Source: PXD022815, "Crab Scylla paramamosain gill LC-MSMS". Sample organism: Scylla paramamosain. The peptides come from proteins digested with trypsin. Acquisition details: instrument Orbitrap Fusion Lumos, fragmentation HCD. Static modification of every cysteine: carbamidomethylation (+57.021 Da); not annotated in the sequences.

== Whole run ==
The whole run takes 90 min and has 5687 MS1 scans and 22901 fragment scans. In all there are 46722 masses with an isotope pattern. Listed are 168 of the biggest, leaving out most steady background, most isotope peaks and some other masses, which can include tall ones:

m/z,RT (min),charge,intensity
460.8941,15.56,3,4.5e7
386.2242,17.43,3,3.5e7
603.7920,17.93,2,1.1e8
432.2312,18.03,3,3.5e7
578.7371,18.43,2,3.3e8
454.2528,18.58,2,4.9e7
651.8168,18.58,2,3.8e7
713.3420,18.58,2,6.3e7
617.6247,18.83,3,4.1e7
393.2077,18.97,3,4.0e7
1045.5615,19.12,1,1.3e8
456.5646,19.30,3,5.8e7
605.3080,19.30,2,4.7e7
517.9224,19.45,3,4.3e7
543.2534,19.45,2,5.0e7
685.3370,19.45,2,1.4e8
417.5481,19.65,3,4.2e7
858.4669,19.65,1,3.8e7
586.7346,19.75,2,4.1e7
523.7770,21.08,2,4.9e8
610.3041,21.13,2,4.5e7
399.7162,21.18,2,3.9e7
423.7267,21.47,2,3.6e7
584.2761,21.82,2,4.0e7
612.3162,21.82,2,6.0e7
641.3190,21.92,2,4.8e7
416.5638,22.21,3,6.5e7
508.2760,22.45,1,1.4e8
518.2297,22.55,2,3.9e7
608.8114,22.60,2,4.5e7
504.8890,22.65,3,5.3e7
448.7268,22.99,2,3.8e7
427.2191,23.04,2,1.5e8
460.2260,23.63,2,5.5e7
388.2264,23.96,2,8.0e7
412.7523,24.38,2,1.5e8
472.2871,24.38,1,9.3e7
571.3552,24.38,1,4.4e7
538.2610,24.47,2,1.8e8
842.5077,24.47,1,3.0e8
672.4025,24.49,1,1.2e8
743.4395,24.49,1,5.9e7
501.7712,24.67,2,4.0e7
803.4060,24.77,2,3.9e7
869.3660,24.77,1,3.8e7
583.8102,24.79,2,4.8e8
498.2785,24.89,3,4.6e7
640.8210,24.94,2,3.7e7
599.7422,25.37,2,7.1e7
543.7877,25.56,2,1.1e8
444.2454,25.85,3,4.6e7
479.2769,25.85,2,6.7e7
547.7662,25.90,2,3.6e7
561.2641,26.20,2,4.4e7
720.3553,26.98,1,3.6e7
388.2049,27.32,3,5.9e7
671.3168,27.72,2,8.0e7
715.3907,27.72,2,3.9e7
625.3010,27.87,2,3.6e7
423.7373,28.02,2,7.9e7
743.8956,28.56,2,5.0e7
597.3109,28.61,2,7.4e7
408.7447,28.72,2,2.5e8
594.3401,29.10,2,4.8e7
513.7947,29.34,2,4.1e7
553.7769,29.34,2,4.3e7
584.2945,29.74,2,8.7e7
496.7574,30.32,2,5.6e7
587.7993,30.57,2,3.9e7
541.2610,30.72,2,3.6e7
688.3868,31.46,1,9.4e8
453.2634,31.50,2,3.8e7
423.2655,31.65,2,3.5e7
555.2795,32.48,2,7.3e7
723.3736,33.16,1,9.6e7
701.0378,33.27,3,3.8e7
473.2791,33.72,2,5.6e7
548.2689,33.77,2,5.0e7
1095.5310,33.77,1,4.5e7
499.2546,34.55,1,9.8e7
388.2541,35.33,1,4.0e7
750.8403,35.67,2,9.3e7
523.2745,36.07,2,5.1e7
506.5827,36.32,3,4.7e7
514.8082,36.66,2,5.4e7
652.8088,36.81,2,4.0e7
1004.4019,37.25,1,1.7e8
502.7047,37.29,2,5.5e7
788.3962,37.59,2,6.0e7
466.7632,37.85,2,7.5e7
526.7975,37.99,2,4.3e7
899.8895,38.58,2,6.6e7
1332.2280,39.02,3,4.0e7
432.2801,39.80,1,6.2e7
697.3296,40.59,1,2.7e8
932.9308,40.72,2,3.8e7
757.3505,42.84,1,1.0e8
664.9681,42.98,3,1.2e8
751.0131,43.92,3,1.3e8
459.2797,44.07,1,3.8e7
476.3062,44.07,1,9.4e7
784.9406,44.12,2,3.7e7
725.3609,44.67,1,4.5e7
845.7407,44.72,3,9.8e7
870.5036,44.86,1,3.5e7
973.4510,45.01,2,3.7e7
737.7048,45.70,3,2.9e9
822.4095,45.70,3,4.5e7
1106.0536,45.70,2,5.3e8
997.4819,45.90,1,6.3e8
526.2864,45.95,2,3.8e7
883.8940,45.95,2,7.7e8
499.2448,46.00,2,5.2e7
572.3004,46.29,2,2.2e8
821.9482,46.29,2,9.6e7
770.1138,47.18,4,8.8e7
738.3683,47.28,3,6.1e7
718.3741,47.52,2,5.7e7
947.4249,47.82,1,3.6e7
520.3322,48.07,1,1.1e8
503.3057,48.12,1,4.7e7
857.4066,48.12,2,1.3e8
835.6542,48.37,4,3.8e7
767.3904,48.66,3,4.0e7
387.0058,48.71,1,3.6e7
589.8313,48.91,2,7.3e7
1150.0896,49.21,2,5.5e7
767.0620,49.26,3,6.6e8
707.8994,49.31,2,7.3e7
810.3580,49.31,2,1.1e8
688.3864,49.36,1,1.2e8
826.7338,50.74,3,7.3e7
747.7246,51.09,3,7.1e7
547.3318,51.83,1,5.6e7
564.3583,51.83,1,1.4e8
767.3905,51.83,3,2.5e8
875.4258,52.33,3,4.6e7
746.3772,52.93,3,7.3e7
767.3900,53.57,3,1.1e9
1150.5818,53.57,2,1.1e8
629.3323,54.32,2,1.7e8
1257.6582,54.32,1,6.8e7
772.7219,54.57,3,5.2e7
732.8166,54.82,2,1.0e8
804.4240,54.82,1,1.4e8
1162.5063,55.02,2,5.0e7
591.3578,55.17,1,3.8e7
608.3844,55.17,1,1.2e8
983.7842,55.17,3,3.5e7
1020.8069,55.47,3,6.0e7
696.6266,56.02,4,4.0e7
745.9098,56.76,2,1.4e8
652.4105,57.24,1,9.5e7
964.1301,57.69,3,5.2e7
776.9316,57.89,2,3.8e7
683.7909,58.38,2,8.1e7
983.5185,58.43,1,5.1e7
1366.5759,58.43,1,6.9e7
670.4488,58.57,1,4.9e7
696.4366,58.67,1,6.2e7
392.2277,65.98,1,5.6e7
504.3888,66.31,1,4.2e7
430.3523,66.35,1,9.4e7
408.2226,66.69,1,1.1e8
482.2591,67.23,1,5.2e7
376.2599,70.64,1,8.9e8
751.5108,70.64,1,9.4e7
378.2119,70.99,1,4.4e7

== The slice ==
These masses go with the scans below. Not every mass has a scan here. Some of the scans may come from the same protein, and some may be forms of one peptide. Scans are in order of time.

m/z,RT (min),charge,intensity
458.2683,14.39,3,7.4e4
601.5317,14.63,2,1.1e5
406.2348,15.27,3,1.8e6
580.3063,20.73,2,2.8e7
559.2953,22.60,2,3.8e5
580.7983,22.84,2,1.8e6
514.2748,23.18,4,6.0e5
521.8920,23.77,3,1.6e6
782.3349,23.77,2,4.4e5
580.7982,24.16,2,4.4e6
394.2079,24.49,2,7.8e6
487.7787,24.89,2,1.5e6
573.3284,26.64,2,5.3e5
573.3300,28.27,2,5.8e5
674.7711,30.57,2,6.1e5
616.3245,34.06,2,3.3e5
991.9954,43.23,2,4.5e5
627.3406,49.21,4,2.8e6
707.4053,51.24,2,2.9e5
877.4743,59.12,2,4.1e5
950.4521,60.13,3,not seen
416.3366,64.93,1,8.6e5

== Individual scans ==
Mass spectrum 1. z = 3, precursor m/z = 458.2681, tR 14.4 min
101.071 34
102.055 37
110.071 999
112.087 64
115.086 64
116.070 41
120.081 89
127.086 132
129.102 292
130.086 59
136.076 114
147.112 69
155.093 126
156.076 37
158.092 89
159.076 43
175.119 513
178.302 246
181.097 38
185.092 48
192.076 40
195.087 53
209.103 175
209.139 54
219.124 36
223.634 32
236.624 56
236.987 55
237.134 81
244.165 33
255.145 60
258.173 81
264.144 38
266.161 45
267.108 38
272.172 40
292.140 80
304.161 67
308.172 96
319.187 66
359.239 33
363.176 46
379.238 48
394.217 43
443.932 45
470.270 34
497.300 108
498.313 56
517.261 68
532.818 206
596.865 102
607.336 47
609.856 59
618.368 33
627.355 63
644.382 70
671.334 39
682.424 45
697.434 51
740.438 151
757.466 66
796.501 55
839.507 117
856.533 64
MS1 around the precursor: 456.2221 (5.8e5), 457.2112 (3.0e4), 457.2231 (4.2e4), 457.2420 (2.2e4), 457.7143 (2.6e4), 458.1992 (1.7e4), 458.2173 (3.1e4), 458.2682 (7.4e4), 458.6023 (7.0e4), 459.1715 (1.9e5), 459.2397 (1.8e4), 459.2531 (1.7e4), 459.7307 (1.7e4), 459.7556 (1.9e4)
Explained peaks: 175.119 = y(1), 258.173 = y(4)^2, 644.382 = y(5), 757.466 = y(6), 379.238 = y(6)^2, 856.533 = y(7), 497.300 = y(8)^2, 532.818 = y(9)^2, 618.368 = y(10)^2, 517.261 = b(4), 158.092 = y(1)-NH3, 498.313 = y(4)-NH3, 627.355 = y(5)-NH3, 740.438 = y(6)-NH3, 839.507 = y(7)-NH3, 609.856 = y(10)-NH3^2, 292.140 = b(2)-NH3, 363.176 = b(3)-NH3, 209.103 = AH internal, 209.139 = HV-CO internal, 237.134 = HV internal, 308.172 = AHV internal, 470.270 = EALR internal, 102.055 = E immonium, 110.071 = H immonium, 112.087 = R-NH3 immonium
Ranked matches:
1. HK[Carbamyl]AHVIEALRR (prob. 0.60)
2. [Carbamyl]-HKAHVIEALRR (prob. 0.25)
Localization is not certain.
Protein: Ribosomal protein L10 (D2DSZ1)

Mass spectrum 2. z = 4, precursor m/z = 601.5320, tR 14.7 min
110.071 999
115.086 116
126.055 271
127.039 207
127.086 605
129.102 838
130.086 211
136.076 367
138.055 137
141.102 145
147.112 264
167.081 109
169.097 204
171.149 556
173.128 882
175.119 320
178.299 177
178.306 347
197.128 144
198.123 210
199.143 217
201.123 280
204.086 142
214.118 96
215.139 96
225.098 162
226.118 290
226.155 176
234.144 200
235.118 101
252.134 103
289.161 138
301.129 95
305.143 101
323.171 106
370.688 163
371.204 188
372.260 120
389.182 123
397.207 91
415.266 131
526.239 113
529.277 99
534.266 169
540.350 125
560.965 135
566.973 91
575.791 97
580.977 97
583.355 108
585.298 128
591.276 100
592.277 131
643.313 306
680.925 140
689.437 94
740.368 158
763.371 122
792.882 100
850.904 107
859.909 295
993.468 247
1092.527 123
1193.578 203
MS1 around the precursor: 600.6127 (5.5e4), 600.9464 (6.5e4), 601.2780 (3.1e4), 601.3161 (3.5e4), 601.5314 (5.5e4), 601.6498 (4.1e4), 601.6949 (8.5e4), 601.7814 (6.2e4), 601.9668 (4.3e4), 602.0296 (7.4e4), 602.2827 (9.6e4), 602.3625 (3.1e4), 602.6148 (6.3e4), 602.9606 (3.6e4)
Explained peaks: none
Ranked matches: unknown

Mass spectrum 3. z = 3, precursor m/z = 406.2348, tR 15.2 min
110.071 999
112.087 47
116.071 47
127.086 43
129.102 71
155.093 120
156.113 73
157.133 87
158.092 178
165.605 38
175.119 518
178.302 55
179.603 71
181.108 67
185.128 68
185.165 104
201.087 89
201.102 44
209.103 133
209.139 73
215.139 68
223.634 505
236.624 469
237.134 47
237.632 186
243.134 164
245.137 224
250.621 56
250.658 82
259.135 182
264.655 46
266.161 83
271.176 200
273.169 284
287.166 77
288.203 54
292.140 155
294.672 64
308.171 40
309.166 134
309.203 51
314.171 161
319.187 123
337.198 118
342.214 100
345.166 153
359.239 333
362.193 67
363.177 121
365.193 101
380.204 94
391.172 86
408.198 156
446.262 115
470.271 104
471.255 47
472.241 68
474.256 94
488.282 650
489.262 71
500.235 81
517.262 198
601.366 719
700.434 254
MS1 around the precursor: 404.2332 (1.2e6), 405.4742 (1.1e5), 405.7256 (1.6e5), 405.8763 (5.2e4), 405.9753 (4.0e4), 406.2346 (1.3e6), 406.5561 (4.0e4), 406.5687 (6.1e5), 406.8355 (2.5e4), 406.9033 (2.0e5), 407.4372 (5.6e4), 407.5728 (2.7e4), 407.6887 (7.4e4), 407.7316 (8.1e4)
Explained peaks: 175.119 = y(1), 288.203 = y(2), 359.239 = y(3), 488.282 = y(4), 601.366 = y(5), 700.434 = y(6), 309.166 = b(2), 380.204 = b(3), 517.262 = b(4), 259.135 = b(4)^2, 158.092 = y(1)-NH3, 271.176 = y(2)-NH3, 342.214 = y(3)-NH3, 470.271 = y(4)-H2O, 471.255 = y(4)-NH3, 292.140 = b(2)-NH3, 362.193 = b(3)-H2O, 363.177 = b(3)-NH3, 500.235 = b(4)-NH3, 250.621 = b(4)-NH3^2, 157.133 = AL-CO internal, 181.108 = AH-CO internal, 185.128 = AL internal, 201.087 = EA internal, 209.103 = AH internal, 209.139 = HV-CO internal, 215.139 = IE-CO internal, 237.134 = HV internal, 243.134 = IE internal, 308.171 = AHV internal, 314.171 = IEA internal, 110.071 = H immonium, 112.087 = R-NH3 immonium
Ranked matches:
1. HK[Carbamyl]AHVIEALR (prob. 0.80)
2. [Carbamyl]-HKAHVIEALR (prob. 0.10)
Localization is not certain.
Protein: Ribosomal protein L10 (D2DSZ1)

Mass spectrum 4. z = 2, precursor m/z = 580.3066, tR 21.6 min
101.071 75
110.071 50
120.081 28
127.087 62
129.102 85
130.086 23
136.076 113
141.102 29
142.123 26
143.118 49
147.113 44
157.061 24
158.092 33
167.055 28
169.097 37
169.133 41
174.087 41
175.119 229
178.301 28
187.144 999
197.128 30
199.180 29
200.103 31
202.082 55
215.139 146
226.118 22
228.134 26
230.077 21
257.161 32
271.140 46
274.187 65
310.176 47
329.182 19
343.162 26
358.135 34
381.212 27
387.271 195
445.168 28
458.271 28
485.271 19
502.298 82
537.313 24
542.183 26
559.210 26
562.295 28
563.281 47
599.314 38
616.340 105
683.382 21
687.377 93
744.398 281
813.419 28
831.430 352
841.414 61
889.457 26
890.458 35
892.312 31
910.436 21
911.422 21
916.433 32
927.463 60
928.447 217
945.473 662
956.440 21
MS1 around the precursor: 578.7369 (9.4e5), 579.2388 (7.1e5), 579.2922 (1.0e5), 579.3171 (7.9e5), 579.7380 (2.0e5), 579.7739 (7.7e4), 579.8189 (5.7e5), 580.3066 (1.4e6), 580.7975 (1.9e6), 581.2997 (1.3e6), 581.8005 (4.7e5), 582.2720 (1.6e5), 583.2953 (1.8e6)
Explained peaks: 175.119 = y(1), 274.187 = y(2), 387.271 = y(3), 502.298 = y(4), 616.340 = y(5), 687.377 = y(6), 744.398 = y(7), 831.430 = y(8), 945.473 = y(9), 215.139 = b(2), 329.182 = b(3), 158.092 = y(1)-NH3, 257.161 = y(2)-NH3, 485.271 = y(4)-NH3, 599.314 = y(5)-NH3, 813.419 = y(8)-H2O, 927.463 = y(9)-H2O, 928.447 = y(9)-NH3, 197.128 = b(2)-H2O, 187.144 = a(2), 174.087 = NS-CO internal, 202.082 = NS internal, 228.134 = LN internal, 230.077 = ND internal, 343.162 = NDI internal, 358.135 = GAND internal
Ranked matches:
1. TLNSGANDIVR (prob. 0.99)
Protein: Cryptocyanin (O3P69_003807, A0AAW0UDJ7)

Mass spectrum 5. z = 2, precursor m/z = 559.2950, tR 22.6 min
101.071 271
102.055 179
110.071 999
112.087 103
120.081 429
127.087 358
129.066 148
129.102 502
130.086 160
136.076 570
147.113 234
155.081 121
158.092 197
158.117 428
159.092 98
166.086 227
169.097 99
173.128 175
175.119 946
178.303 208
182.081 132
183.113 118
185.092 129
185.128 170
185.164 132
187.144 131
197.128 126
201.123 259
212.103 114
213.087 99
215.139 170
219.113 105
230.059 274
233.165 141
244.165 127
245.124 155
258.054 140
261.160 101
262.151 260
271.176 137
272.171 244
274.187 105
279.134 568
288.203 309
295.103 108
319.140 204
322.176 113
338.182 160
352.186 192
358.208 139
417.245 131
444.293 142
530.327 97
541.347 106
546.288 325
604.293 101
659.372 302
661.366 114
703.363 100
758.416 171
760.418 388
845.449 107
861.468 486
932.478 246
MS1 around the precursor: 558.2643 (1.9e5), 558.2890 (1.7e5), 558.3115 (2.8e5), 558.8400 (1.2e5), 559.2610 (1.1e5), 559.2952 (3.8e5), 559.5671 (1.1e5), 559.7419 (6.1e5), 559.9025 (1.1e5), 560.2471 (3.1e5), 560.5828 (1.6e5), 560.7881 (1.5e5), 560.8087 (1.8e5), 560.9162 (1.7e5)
Explained peaks: 175.119 = y(1), 288.203 = y(2), 417.245 = y(3), 546.288 = y(4), 659.372 = y(5), 760.418 = y(6), 861.468 = y(7), 129.066 = b(2), 158.092 = y(1)-NH3, 271.176 = y(2)-NH3, 101.071 = a(2), 102.055 = E immonium, 112.087 = R-NH3 immonium
Ranked matches:
1. AGQTTIEELR (prob. 0.99)
Protein: GCS light chain (O3P69_001503, A0AAW0UXV0)

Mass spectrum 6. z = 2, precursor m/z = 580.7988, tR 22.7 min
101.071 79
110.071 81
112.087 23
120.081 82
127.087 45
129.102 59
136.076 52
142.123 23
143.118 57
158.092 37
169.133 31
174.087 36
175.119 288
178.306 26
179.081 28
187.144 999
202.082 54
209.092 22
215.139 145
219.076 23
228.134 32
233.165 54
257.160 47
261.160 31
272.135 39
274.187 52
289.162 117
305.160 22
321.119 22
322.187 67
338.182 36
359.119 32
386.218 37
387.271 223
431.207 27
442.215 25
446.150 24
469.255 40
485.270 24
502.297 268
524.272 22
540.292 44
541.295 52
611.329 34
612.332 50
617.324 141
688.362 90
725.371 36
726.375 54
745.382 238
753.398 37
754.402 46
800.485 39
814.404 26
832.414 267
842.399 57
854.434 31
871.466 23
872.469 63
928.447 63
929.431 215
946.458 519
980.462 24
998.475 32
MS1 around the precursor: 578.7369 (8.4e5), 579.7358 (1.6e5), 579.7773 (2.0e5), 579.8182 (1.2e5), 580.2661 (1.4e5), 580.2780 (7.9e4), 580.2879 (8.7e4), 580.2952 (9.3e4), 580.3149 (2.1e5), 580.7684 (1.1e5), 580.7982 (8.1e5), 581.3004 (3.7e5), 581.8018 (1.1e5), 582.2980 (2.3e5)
Compared with scan 4, the neutral mass is about 0.98 Da heavier. Recurring here: that scan's b(2), y(1), y(2), y(3) and y(4). Shifted by that mass: scan 4's y(5) to 617.324, y(6) to 688.362, y(7) to 745.382, y(8) to 832.414, y(9) to 946.458.
Explained peaks: 175.119 = y(1), 274.187 = y(2), 387.271 = y(3), 502.297 = y(4), 617.324 = y(5), 688.362 = y(6), 745.382 = y(7), 832.414 = y(8), 946.458 = y(9), 215.139 = b(2), 158.092 = y(1)-NH3, 257.160 = y(2)-NH3, 485.270 = y(4)-NH3, 814.404 = y(8)-H2O, 928.447 = y(9)-H2O, 929.431 = y(9)-NH3, 187.144 = a(2), 174.087 = NS-CO internal, 202.082 = NS internal, 228.134 = LN internal, 359.119 = GAN[Deamidated]D internal, 112.087 = R-NH3 immonium
Ranked matches:
1. TLNSGAN[Deamidated]DIVR (prob. 0.99)
Protein: Cryptocyanin (O3P69_003807, A0AAW0UDJ7)

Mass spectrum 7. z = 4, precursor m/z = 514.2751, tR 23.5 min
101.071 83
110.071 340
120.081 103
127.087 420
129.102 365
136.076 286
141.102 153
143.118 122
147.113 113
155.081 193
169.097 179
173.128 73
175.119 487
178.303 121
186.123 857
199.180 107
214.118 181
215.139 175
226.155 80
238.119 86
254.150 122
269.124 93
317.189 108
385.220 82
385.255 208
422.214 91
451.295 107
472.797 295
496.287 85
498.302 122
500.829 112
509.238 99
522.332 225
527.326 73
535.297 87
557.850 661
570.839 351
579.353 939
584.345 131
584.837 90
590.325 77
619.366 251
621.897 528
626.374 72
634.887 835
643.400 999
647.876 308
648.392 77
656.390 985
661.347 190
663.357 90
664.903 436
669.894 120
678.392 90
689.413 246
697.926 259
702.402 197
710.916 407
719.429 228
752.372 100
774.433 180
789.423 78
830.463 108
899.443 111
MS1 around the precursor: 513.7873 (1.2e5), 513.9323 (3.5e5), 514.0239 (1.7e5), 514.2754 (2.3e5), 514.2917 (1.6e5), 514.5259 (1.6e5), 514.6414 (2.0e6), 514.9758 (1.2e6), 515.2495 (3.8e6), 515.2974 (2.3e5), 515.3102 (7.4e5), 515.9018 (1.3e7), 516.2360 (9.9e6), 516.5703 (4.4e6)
Explained peaks: 175.119 = y(1), 385.255 = y(3), 619.366 = y(5), 661.347 = y(17)^3, 422.214 = b(4), 535.297 = b(5), 663.357 = b(6), 702.402 = y(6)-CH4SO, 830.463 = y(7)-CH4SO, 143.118 = a(2), 101.071 = Q immonium, 110.071 = H immonium
Ranked matches:
1. AVNHIQPSNVVQM[Oxidation]PHPLR picked at isotope +1 (prob. 0.85)
Protein: ER membrane protein complex subunit 7 beta-sandwich domain-containing protein (O3P69_000149, A0AAW0UW04)

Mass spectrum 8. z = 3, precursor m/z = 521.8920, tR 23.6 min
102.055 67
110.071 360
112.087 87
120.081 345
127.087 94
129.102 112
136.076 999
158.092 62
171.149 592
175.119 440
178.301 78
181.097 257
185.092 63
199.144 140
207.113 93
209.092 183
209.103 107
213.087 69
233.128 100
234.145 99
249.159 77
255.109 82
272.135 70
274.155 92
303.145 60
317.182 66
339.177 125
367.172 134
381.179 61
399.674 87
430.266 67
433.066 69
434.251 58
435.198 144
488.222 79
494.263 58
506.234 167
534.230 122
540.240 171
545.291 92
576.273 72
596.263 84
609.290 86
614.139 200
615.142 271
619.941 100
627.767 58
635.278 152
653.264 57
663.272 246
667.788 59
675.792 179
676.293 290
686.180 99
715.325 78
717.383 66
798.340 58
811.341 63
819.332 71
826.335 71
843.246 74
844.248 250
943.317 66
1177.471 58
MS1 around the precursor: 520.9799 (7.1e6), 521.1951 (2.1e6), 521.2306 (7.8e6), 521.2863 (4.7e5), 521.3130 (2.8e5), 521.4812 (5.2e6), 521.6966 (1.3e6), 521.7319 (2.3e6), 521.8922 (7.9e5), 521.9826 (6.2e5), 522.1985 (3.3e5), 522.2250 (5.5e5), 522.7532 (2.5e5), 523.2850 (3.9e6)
Explained peaks: 234.145 = y(2), 381.179 = y(3), 494.263 = y(4), 609.290 = y(5), 534.230 = b(4), 663.272 = b(5), 826.335 = b(6), 129.102 = y(1)-H2O, 317.182 = y(3)-CH4SO, 430.266 = y(4)-CH4SO, 545.291 = y(5)-CH4SO, 506.234 = a(4), 635.278 = a(5), 798.340 = a(6), 102.055 = E immonium, 112.087 = R-NH3 immonium, 120.081 = F immonium, 136.076 = Y immonium
Ranked matches:
1. FDRDEYEDLM[Oxidation]SK (prob. 0.99)
Protein: Ribosomal protein L10 (D2DSZ1)

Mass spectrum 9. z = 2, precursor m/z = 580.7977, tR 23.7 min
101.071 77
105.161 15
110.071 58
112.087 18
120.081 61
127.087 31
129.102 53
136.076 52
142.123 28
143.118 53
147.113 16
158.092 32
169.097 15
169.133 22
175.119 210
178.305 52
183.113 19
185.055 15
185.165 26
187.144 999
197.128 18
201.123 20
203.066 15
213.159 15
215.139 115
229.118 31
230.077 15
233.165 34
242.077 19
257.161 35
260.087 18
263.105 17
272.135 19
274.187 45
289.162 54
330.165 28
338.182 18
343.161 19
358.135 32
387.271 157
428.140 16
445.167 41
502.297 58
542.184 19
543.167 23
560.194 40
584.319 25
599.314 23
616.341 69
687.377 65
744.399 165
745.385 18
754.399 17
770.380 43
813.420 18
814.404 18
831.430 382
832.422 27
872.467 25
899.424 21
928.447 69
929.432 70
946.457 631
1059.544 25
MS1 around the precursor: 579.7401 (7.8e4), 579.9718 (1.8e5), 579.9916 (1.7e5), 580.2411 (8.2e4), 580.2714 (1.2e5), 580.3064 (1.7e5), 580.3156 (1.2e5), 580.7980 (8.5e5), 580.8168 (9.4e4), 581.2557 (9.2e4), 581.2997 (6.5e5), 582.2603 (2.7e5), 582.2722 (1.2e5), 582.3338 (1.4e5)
The same precursor as scan 6. A modification may sit on another residue here, which would move the fragments between the two sites. Recurring here: scan 6's b(2), y(1), y(2), y(3), y(4) and y(9).
Explained peaks: 175.119 = y(1), 274.187 = y(2), 387.271 = y(3), 502.297 = y(4), 616.341 = y(5), 687.377 = y(6), 744.399 = y(7), 831.430 = y(8), 946.457 = y(9), 1059.544 = y(10), 215.139 = b(2), 330.165 = b(3), 158.092 = y(1)-NH3, 257.161 = y(2)-NH3, 599.314 = y(5)-NH3, 813.420 = y(8)-H2O, 814.404 = y(8)-NH3, 928.447 = y(9)-H2O, 929.432 = y(9)-NH3, 197.128 = b(2)-H2O, 187.144 = a(2), 185.055 = N[Deamidated]S-H2O internal, 185.165 = IV-CO internal, 201.123 = LN[Deamidated]-CO internal, 203.066 = N[Deamidated]S internal, 213.159 = IV internal, 229.118 = LN[Deamidated] internal, 230.077 = ND internal, 242.077 = N[Deamidated]SG-H2O internal, 260.087 = N[Deamidated]SG internal, 343.161 = NDI internal, 358.135 = GAND internal, 112.087 = R-NH3 immonium
Ranked matches:
1. TLN[Deamidated]SGANDIVR (prob. 0.99)
Protein: Cryptocyanin (O3P69_003807, A0AAW0UDJ7)

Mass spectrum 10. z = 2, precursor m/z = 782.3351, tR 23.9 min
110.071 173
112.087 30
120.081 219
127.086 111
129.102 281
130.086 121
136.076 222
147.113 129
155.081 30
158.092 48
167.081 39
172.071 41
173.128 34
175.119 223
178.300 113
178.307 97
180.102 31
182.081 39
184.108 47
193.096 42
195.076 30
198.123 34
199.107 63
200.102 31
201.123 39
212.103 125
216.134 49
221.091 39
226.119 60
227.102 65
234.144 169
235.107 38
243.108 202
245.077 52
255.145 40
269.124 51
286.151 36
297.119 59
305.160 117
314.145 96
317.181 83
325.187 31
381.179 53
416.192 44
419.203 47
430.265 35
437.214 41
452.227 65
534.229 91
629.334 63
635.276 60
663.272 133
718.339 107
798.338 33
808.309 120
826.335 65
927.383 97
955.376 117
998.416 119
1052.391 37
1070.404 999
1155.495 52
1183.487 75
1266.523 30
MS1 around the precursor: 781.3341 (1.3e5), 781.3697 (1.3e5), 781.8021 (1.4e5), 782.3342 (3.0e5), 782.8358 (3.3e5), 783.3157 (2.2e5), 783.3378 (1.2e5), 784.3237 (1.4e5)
Same neutral mass as scan 8, in a different charge state and at about the same time. Shared peaks include that scan's b(4), b(5), b(6), y(2) and y(3).
Explained peaks: 147.113 = y(1), 234.144 = y(2), 381.179 = y(3), 419.203 = b(3), 534.229 = b(4), 663.272 = b(5), 826.335 = b(6), 955.376 = b(7), 1070.404 = b(8), 1183.487 = b(9), 129.102 = y(1)-H2O, 130.086 = y(1)-NH3, 216.134 = y(2)-H2O, 317.181 = y(3)-CH4SO, 430.265 = y(4)-CH4SO, 1052.391 = b(8)-H2O, 1266.523 = b(10)-CH4SO, 235.107 = a(2), 635.276 = a(5), 798.338 = a(6), 927.383 = a(7), 1155.495 = a(9), 245.077 = DE internal, 112.087 = R-NH3 immonium, 120.081 = F immonium, 136.076 = Y immonium
Ranked matches:
1. FDRDEYEDLM[Oxidation]SK (prob. 0.99)
Protein: Ribosomal protein L10 (D2DSZ1)

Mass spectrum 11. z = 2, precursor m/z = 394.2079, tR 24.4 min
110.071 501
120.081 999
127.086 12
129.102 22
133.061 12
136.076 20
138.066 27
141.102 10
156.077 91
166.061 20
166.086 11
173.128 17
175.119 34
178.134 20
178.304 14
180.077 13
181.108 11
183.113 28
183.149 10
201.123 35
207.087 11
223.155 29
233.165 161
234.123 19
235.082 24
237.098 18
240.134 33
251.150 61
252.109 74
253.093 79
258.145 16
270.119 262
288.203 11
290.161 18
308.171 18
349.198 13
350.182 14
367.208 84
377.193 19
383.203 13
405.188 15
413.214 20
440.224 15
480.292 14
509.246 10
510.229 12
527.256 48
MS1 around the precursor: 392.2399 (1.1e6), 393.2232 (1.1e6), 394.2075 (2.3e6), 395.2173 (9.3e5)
Explained peaks: 133.061 = y(1), 270.119 = y(2), 383.203 = y(3), 440.224 = y(4), 527.256 = y(5), 252.109 = y(2)-H2O, 253.093 = y(2)-NH3, 509.246 = y(5)-H2O, 510.229 = y(5)-NH3, 233.165 = a(2), 173.128 = LS-CO internal, 183.113 = LS-H2O internal, 201.123 = LS internal, 223.155 = LH-CO internal, 240.134 = LSG-H2O internal, 251.150 = LH internal, 258.145 = LSG internal, 308.171 = GLH internal, 110.071 = H immonium, 120.081 = F immonium
Ranked matches:
1. FLSGLHN (prob. 0.90)
Protein: Uncharacterized protein (O3P69_014661, A0AAW0TXI4)

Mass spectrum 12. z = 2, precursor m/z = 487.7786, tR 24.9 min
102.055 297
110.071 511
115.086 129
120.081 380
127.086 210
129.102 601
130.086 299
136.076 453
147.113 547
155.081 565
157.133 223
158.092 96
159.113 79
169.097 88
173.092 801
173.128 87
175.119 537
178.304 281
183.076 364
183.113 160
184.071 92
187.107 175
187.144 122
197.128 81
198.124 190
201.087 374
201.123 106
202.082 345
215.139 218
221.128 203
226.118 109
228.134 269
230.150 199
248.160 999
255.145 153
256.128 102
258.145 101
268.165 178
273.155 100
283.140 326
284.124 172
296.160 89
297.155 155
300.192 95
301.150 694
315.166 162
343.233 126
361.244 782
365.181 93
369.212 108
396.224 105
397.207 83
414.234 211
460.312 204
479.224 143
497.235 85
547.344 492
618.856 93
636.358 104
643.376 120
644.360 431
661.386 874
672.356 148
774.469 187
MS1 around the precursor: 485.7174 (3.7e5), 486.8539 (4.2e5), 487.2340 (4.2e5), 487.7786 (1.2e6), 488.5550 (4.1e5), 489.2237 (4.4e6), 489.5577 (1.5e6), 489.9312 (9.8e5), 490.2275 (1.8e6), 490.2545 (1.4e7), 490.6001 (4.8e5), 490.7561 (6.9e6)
Explained peaks: 147.113 = y(1), 248.160 = y(2), 361.244 = y(3), 460.312 = y(4), 547.344 = y(5), 661.386 = y(6), 774.469 = y(7), 201.087 = b(2), 129.102 = y(1)-H2O, 130.086 = y(1)-NH3, 230.150 = y(2)-H2O, 343.233 = y(3)-H2O, 643.376 = y(6)-H2O, 644.360 = y(6)-NH3, 183.076 = b(2)-H2O, 296.160 = b(3)-H2O, 497.235 = b(5)-H2O, 102.055 = a(1), 173.092 = a(2), 159.113 = SV-CO internal, 169.097 = SV-H2O internal, 184.071 = NS-H2O internal, 187.107 = SV internal, 187.144 = LT-CO internal, 197.128 = LT-H2O internal, 202.082 = NS internal, 215.139 = LT internal, 228.134 = IN internal, 283.140 = NSV-H2O internal, 297.155 = INS-H2O internal, 300.192 = SVL internal, 301.150 = NSV internal, 315.166 = INS internal, 414.234 = INSV internal
Ranked matches:
1. EAINSVLTK (prob. 0.99)
Protein: Oligomycin sensitivity conferral protein (O3P69_018607, A0AAW0T5F9)

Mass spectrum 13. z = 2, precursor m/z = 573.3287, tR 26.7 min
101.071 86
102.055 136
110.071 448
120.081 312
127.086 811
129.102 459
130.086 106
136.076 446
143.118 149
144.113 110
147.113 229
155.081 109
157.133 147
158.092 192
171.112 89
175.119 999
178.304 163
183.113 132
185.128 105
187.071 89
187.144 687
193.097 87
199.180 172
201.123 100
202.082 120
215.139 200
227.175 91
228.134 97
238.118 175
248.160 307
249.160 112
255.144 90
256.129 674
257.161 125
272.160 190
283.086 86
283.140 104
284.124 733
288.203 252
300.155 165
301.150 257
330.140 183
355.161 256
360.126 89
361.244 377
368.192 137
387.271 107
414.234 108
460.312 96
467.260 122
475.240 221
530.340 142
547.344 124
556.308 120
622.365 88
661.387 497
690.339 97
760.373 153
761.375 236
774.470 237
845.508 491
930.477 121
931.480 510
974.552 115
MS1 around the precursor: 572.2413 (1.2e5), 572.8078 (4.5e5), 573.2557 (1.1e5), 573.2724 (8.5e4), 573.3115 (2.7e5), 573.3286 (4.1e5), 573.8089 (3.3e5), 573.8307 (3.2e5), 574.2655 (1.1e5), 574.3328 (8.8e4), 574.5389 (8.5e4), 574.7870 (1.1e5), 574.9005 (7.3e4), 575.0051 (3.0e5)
Relative to scan 12, this peptide measures about 171.10 Da heavier. Shared peaks include that scan's y(1), y(2), y(3), y(4), y(5), y(6) and y(7).
Explained peaks: 147.113 = y(1), 248.160 = y(2), 361.244 = y(3), 460.312 = y(4), 547.344 = y(5), 661.387 = y(6), 774.470 = y(7), 845.508 = y(8), 974.552 = y(9), 301.150 = b(2), 129.102 = y(1)-H2O, 130.086 = y(1)-NH3, 283.140 = b(2)-H2O, 284.124 = b(2)-NH3, 355.161 = b(3)-NH3, 467.260 = b(4)-H2O, 144.113 = a(1), 414.234 = INSV internal, 102.055 = E immonium
Ranked matches:
1. K[Carbamyl]EAINSVLTK (prob. 0.80)
2. [Carbamyl]-KEAINSVLTK (prob. 0.05)
Localization is not certain.
Protein: Oligomycin sensitivity conferral protein (O3P69_018607, A0AAW0T5F9)

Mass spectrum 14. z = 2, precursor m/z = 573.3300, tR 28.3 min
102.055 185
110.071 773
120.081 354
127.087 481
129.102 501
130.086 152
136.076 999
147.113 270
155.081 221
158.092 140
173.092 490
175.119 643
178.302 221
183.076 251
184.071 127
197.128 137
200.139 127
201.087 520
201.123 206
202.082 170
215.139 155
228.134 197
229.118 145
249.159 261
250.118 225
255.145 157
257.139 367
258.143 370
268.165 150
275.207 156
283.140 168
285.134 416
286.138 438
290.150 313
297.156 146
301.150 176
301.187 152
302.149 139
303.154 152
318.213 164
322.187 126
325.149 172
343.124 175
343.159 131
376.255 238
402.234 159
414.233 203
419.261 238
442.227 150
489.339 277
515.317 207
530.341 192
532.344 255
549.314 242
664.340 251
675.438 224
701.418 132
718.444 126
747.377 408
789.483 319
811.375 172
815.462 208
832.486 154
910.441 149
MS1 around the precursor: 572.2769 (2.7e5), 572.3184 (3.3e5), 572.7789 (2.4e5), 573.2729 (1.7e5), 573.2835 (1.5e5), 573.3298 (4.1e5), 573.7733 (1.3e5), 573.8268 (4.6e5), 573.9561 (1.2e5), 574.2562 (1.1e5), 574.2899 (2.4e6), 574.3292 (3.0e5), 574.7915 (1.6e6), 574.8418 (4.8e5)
Compared with scan 12, this peptide measures about 171.10 Da heavier. Shared peaks include that scan's b(2) and y(1). Shifted by that mass: that scan's y(2) to 419.261 (y(3) here), y(3) to 532.344 (y(4) here), y(5) to 718.444 (y(6) here), y(6) to 832.486 (y(7) here).
Explained peaks: 147.113 = y(1), 318.213 = y(2), 419.261 = y(3), 532.344 = y(4), 718.444 = y(6), 832.486 = y(7), 201.087 = b(2), 129.102 = y(1)-H2O, 130.086 = y(1)-NH3, 301.187 = y(2)-NH3, 402.234 = y(3)-NH3, 515.317 = y(4)-NH3, 701.418 = y(6)-NH3, 815.462 = y(7)-NH3, 183.076 = b(2)-H2O, 102.055 = a(1), 173.092 = a(2), 283.140 = NSV-H2O internal, 301.150 = NSV internal, 414.233 = INSV internal
Ranked matches:
1. EAINSVLTK[Carbamyl]K (prob. 0.90)
Protein: Oligomycin sensitivity conferral protein (O3P69_018607, A0AAW0T5F9)

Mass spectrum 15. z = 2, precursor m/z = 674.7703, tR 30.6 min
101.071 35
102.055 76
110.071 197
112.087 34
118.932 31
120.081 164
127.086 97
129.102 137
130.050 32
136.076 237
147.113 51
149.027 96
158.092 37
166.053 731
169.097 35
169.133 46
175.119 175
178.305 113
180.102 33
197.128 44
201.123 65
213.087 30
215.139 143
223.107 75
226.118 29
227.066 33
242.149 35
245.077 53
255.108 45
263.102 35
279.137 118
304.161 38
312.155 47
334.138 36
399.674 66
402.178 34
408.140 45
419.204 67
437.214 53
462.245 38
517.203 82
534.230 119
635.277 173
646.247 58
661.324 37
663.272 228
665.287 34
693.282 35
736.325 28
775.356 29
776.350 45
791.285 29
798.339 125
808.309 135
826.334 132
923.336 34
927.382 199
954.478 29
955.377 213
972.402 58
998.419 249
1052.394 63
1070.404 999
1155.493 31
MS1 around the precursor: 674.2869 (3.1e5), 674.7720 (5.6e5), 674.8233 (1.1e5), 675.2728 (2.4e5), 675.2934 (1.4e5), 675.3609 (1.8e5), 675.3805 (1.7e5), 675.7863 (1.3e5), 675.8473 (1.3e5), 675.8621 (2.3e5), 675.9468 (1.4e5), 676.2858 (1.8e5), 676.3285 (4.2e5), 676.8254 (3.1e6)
Against scan 8, the neutral mass is about 215.13 Da lighter. The peaks in common include that scan's b(4), b(5) and b(6). Moved by the same mass: scan 8's y(3) to 166.053 (y(1) here), y(4) to 279.137 (y(2) here).
Explained peaks: 166.053 = y(1), 279.137 = y(2), 263.102 = b(2), 419.204 = b(3), 534.230 = b(4), 663.272 = b(5), 826.334 = b(6), 955.377 = b(7), 1070.404 = b(8), 215.139 = y(2)-CH4SO, 402.178 = b(3)-NH3, 517.203 = b(4)-NH3, 646.247 = b(5)-NH3, 1052.394 = b(8)-H2O, 635.277 = a(5), 798.339 = a(6), 927.382 = a(7), 227.066 = DE-H2O internal, 245.077 = DE internal, 408.140 = DEY internal, 102.055 = E immonium, 112.087 = R-NH3 immonium, 120.081 = F immonium, 136.076 = Y immonium
Ranked matches:
1. FDRDEYEDLM[Oxidation] (prob. 0.99)
Protein: Ribosomal protein L10 (D2DSZ1)

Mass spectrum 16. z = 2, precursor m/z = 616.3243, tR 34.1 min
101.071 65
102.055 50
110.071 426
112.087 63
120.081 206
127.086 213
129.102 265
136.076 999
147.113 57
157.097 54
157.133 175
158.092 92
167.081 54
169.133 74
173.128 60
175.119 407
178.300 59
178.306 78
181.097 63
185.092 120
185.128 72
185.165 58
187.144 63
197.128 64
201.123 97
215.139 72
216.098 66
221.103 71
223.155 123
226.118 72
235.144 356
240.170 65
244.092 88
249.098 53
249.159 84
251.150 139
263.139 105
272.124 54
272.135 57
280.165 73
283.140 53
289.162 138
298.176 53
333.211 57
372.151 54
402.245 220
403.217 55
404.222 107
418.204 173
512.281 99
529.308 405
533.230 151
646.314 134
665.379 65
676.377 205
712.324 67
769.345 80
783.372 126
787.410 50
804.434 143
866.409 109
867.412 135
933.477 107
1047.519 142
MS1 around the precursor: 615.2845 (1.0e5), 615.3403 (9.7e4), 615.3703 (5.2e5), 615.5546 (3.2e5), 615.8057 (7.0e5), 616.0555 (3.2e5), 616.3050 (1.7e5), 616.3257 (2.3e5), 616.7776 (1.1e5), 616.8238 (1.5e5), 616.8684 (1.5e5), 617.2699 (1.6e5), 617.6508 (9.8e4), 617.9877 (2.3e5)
Explained peaks: 175.119 = y(1), 529.308 = y(5), 676.377 = y(6), 804.434 = y(7), 933.477 = y(8), 1047.519 = y(9), 185.128 = b(2), 158.092 = y(1)-NH3, 512.281 = y(5)-NH3, 787.410 = y(7)-NH3, 783.372 = b(7)-NH3, 157.133 = a(2), 372.151 = NEQ internal, 101.071 = Q immonium, 102.055 = E immonium, 112.087 = R-NH3 immonium, 120.081 = F immonium
Ranked matches:
1. ALNEQFPGSLR (prob. 0.99)
Protein: ER membrane protein complex subunit 2 (O3P69_009507, A0AAW0SUT8)

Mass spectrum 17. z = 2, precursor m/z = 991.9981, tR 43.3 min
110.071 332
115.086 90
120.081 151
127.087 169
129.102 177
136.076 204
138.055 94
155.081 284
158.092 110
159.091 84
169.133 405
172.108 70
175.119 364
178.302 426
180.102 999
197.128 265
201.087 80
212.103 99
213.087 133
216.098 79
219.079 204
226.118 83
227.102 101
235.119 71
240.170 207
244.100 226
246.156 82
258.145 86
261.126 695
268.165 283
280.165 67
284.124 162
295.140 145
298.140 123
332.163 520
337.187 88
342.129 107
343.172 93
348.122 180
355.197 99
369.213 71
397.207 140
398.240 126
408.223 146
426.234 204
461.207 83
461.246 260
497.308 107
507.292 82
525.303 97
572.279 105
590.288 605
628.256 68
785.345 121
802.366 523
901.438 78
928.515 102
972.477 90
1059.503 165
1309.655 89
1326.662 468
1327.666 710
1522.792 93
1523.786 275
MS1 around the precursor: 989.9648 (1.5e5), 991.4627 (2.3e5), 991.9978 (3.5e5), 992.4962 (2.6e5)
Explained peaks: 175.119 = y(1), 246.156 = y(2), 461.246 = y(4), 590.288 = y(5), 802.366 = y(7), 901.438 = y(8), 972.477 = y(9), 1059.503 = y(10), 1326.662 = y(13), 1522.792 = y(15), 261.126 = b(2), 332.163 = b(3), 461.207 = b(4), 158.092 = y(1)-NH3, 343.172 = y(3)-NH3, 572.279 = y(5)-H2O, 785.345 = y(7)-NH3, 197.128 = b(2)-CH4SO, 268.165 = b(3)-CH4SO, 397.207 = b(4)-CH4SO, 258.145 = GIS internal, 298.140 = AEP internal, 342.129 = PDE internal, 348.122 = M[Oxidation]AE internal, 355.197 = PGIS internal, 426.234 = PGISA internal, 525.303 = PGISAV internal, 628.256 = PDETNA internal, 1327.666 = y(13) M+1
Ranked matches:
1. LM[Oxidation]AEPVPGISAVPDETNAR (prob. 0.99)
Protein: UBC core domain-containing protein (O3P69_007865, A0AAW0SIA7)

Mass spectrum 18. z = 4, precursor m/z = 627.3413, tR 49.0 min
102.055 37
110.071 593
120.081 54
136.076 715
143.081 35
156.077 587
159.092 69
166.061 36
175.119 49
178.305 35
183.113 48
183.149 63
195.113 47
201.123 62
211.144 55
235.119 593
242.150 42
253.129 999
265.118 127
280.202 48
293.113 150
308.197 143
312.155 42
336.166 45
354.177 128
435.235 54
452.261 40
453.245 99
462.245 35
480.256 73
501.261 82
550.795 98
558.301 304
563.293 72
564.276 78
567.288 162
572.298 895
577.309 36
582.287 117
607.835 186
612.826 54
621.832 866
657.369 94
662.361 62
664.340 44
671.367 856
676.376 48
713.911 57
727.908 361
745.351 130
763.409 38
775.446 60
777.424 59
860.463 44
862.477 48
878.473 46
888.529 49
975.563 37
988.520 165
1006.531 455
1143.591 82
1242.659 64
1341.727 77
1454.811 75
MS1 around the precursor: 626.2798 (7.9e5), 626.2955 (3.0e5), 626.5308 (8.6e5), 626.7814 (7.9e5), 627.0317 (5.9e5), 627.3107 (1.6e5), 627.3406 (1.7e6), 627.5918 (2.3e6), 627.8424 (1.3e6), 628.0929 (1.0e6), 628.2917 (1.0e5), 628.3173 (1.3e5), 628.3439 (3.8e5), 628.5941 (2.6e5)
Explained peaks: none
Ranked matches: no confident match

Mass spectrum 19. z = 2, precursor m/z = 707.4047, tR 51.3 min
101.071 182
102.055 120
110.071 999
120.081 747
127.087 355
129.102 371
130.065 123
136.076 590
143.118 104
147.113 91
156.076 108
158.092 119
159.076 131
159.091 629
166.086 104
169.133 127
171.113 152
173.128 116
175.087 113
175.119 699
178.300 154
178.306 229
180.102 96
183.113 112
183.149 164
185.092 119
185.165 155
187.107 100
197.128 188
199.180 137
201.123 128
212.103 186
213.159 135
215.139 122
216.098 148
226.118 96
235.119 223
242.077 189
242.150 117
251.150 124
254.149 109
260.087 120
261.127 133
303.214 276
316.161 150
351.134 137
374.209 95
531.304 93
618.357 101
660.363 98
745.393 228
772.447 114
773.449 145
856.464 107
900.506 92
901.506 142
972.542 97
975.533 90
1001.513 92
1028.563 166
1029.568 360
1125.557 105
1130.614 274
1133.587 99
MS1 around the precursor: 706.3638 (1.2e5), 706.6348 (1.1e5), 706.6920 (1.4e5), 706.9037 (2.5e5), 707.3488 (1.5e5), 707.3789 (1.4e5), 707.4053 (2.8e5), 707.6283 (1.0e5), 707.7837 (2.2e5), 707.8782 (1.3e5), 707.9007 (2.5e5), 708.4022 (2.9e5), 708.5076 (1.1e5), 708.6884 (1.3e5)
Explained peaks: 175.119 = y(1), 531.304 = y(4), 772.447 = y(6), 900.506 = y(7), 1028.563 = y(9), 171.113 = b(2), 158.092 = y(1)-NH3, 143.118 = a(2), 101.071 = Q immonium, 159.091 = W immonium, 773.449 = y(6) M+1, 901.506 = y(7) M+1, 1029.568 = y(9) M+1
Ranked matches:
1. LGLTGAQLQWVAR picked at isotope +1 (prob. 0.80)
Protein: GCS light chain (O3P69_001503, A0AAW0UXV0), if the peptide is right

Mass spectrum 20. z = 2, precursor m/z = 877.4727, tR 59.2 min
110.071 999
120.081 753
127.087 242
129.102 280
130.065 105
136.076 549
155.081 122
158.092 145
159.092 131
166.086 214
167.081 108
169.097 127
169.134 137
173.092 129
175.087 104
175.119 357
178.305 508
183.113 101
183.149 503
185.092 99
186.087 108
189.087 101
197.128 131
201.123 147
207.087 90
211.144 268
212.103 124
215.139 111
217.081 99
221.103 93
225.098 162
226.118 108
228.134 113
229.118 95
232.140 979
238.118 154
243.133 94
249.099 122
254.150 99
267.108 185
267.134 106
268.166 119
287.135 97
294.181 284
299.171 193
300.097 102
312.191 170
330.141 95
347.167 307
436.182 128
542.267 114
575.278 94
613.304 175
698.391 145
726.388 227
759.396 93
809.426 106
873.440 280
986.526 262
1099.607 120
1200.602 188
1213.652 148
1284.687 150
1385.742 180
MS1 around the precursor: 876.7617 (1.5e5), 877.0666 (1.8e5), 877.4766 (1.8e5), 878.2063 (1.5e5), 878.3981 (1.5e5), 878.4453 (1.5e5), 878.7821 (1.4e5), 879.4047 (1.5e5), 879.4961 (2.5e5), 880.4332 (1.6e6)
Explained peaks: 175.119 = y(1), 232.140 = y(2), 347.167 = y(3), 575.278 = y(5), 759.396 = y(7), 873.440 = y(8), 986.526 = y(9), 1099.607 = y(10), 1213.652 = y(11), 1284.687 = y(12), 1385.742 = y(13), 158.092 = y(1)-NH3, 330.141 = y(3)-NH3, 238.118 = b(3)-H2O, 228.134 = a(3), 287.135 = TAN internal, 294.181 = PLT-H2O internal, 299.171 = ANL internal, 312.191 = PLT internal
Ranked matches:
1. ASPLTANLLNALVEN[Deamidated]GR (prob. 0.99)
Protein: Oligomycin sensitivity conferral protein (O3P69_018607, A0AAW0T5F9)

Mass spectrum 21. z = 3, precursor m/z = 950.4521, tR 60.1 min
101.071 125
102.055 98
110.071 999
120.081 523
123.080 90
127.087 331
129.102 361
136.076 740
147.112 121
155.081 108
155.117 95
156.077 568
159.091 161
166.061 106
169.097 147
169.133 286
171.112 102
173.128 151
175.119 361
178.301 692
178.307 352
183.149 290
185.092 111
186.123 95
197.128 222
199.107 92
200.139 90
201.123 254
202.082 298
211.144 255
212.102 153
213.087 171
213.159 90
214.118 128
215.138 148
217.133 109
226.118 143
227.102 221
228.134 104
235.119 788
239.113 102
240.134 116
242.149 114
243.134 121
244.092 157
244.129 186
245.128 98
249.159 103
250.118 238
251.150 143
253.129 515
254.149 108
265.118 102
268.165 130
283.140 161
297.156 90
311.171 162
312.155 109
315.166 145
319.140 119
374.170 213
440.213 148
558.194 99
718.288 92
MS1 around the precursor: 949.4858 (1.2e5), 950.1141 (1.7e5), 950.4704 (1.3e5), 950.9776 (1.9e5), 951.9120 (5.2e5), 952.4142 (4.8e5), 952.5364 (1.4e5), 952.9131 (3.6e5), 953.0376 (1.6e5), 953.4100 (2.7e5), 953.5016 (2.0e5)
Explained peaks: none
Ranked matches: unidentified

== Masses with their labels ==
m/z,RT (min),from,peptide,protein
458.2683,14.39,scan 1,HK[Carbamyl]AHVIEALRR (site uncertain),Ribosomal protein L10 (D2DSZ1)
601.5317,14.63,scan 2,no label,-
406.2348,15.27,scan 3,HK[Carbamyl]AHVIEALR (site uncertain),Ribosomal protein L10 (D2DSZ1)
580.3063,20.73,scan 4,TLNSGANDIVR,Cryptocyanin (A0AAW0UDJ7)
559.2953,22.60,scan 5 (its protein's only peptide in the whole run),AGQTTIEELR,GCS light chain (A0AAW0UXV0) (rests on one peptide)
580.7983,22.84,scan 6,TLNSGAN[Deamidated]DIVR,Cryptocyanin (A0AAW0UDJ7)
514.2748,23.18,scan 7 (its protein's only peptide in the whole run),AVNHIQPSNVVQM[Oxidation]PHPLR picked at isotope +1,ER membrane protein complex subunit 7 beta-sandwich domain-containing protein (A0AAW0UW04) (rests on one peptide)
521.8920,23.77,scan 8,FDRDEYEDLM[Oxidation]SK,Ribosomal protein L10 (D2DSZ1)
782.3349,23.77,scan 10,FDRDEYEDLM[Oxidation]SK,Ribosomal protein L10 (D2DSZ1)
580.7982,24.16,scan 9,TLN[Deamidated]SGANDIVR,Cryptocyanin (A0AAW0UDJ7)
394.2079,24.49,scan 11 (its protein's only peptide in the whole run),FLSGLHN,Uncharacterized protein (A0AAW0TXI4) (rests on one peptide)
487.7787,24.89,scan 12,EAINSVLTK,Oligomycin sensitivity conferral protein (A0AAW0T5F9)
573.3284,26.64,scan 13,K[Carbamyl]EAINSVLTK (site uncertain),Oligomycin sensitivity conferral protein (A0AAW0T5F9)
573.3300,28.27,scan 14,EAINSVLTK[Carbamyl]K,Oligomycin sensitivity conferral protein (A0AAW0T5F9)
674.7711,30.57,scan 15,FDRDEYEDLM[Oxidation],Ribosomal protein L10 (D2DSZ1)
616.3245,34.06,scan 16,ALNEQFPGSLR,ER membrane protein complex subunit 2 (A0AAW0SUT8)
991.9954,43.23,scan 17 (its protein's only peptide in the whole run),LM[Oxidation]AEPVPGISAVPDETNAR,UBC core domain-containing protein (A0AAW0SIA7) (rests on one peptide)
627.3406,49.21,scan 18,no label,-
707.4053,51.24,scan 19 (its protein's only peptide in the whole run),LGLTGAQLQWVAR picked at isotope +1 (uncertain),"GCS light chain (A0AAW0UXV0), if the peptide is right (rests on one peptide)"
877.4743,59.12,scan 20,ASPLTANLLNALVEN[Deamidated]GR,Oligomycin sensitivity conferral protein (A0AAW0T5F9)
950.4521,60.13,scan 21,no label,-
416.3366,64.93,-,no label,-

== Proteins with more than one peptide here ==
- Scans 1, 3, 8, 10 and 15: 4 peptides of Ribosomal protein L10 (D2DSZ1). These scans cover residues 58-68 and 90-101 of its 113 residues.
- Scans 12, 13, 14 and 20: 4 peptides of Oligomycin sensitivity conferral protein (O3P69_018607, A0AAW0T5F9). These scans cover residues 84-94 and 96-112 of its 208 residues.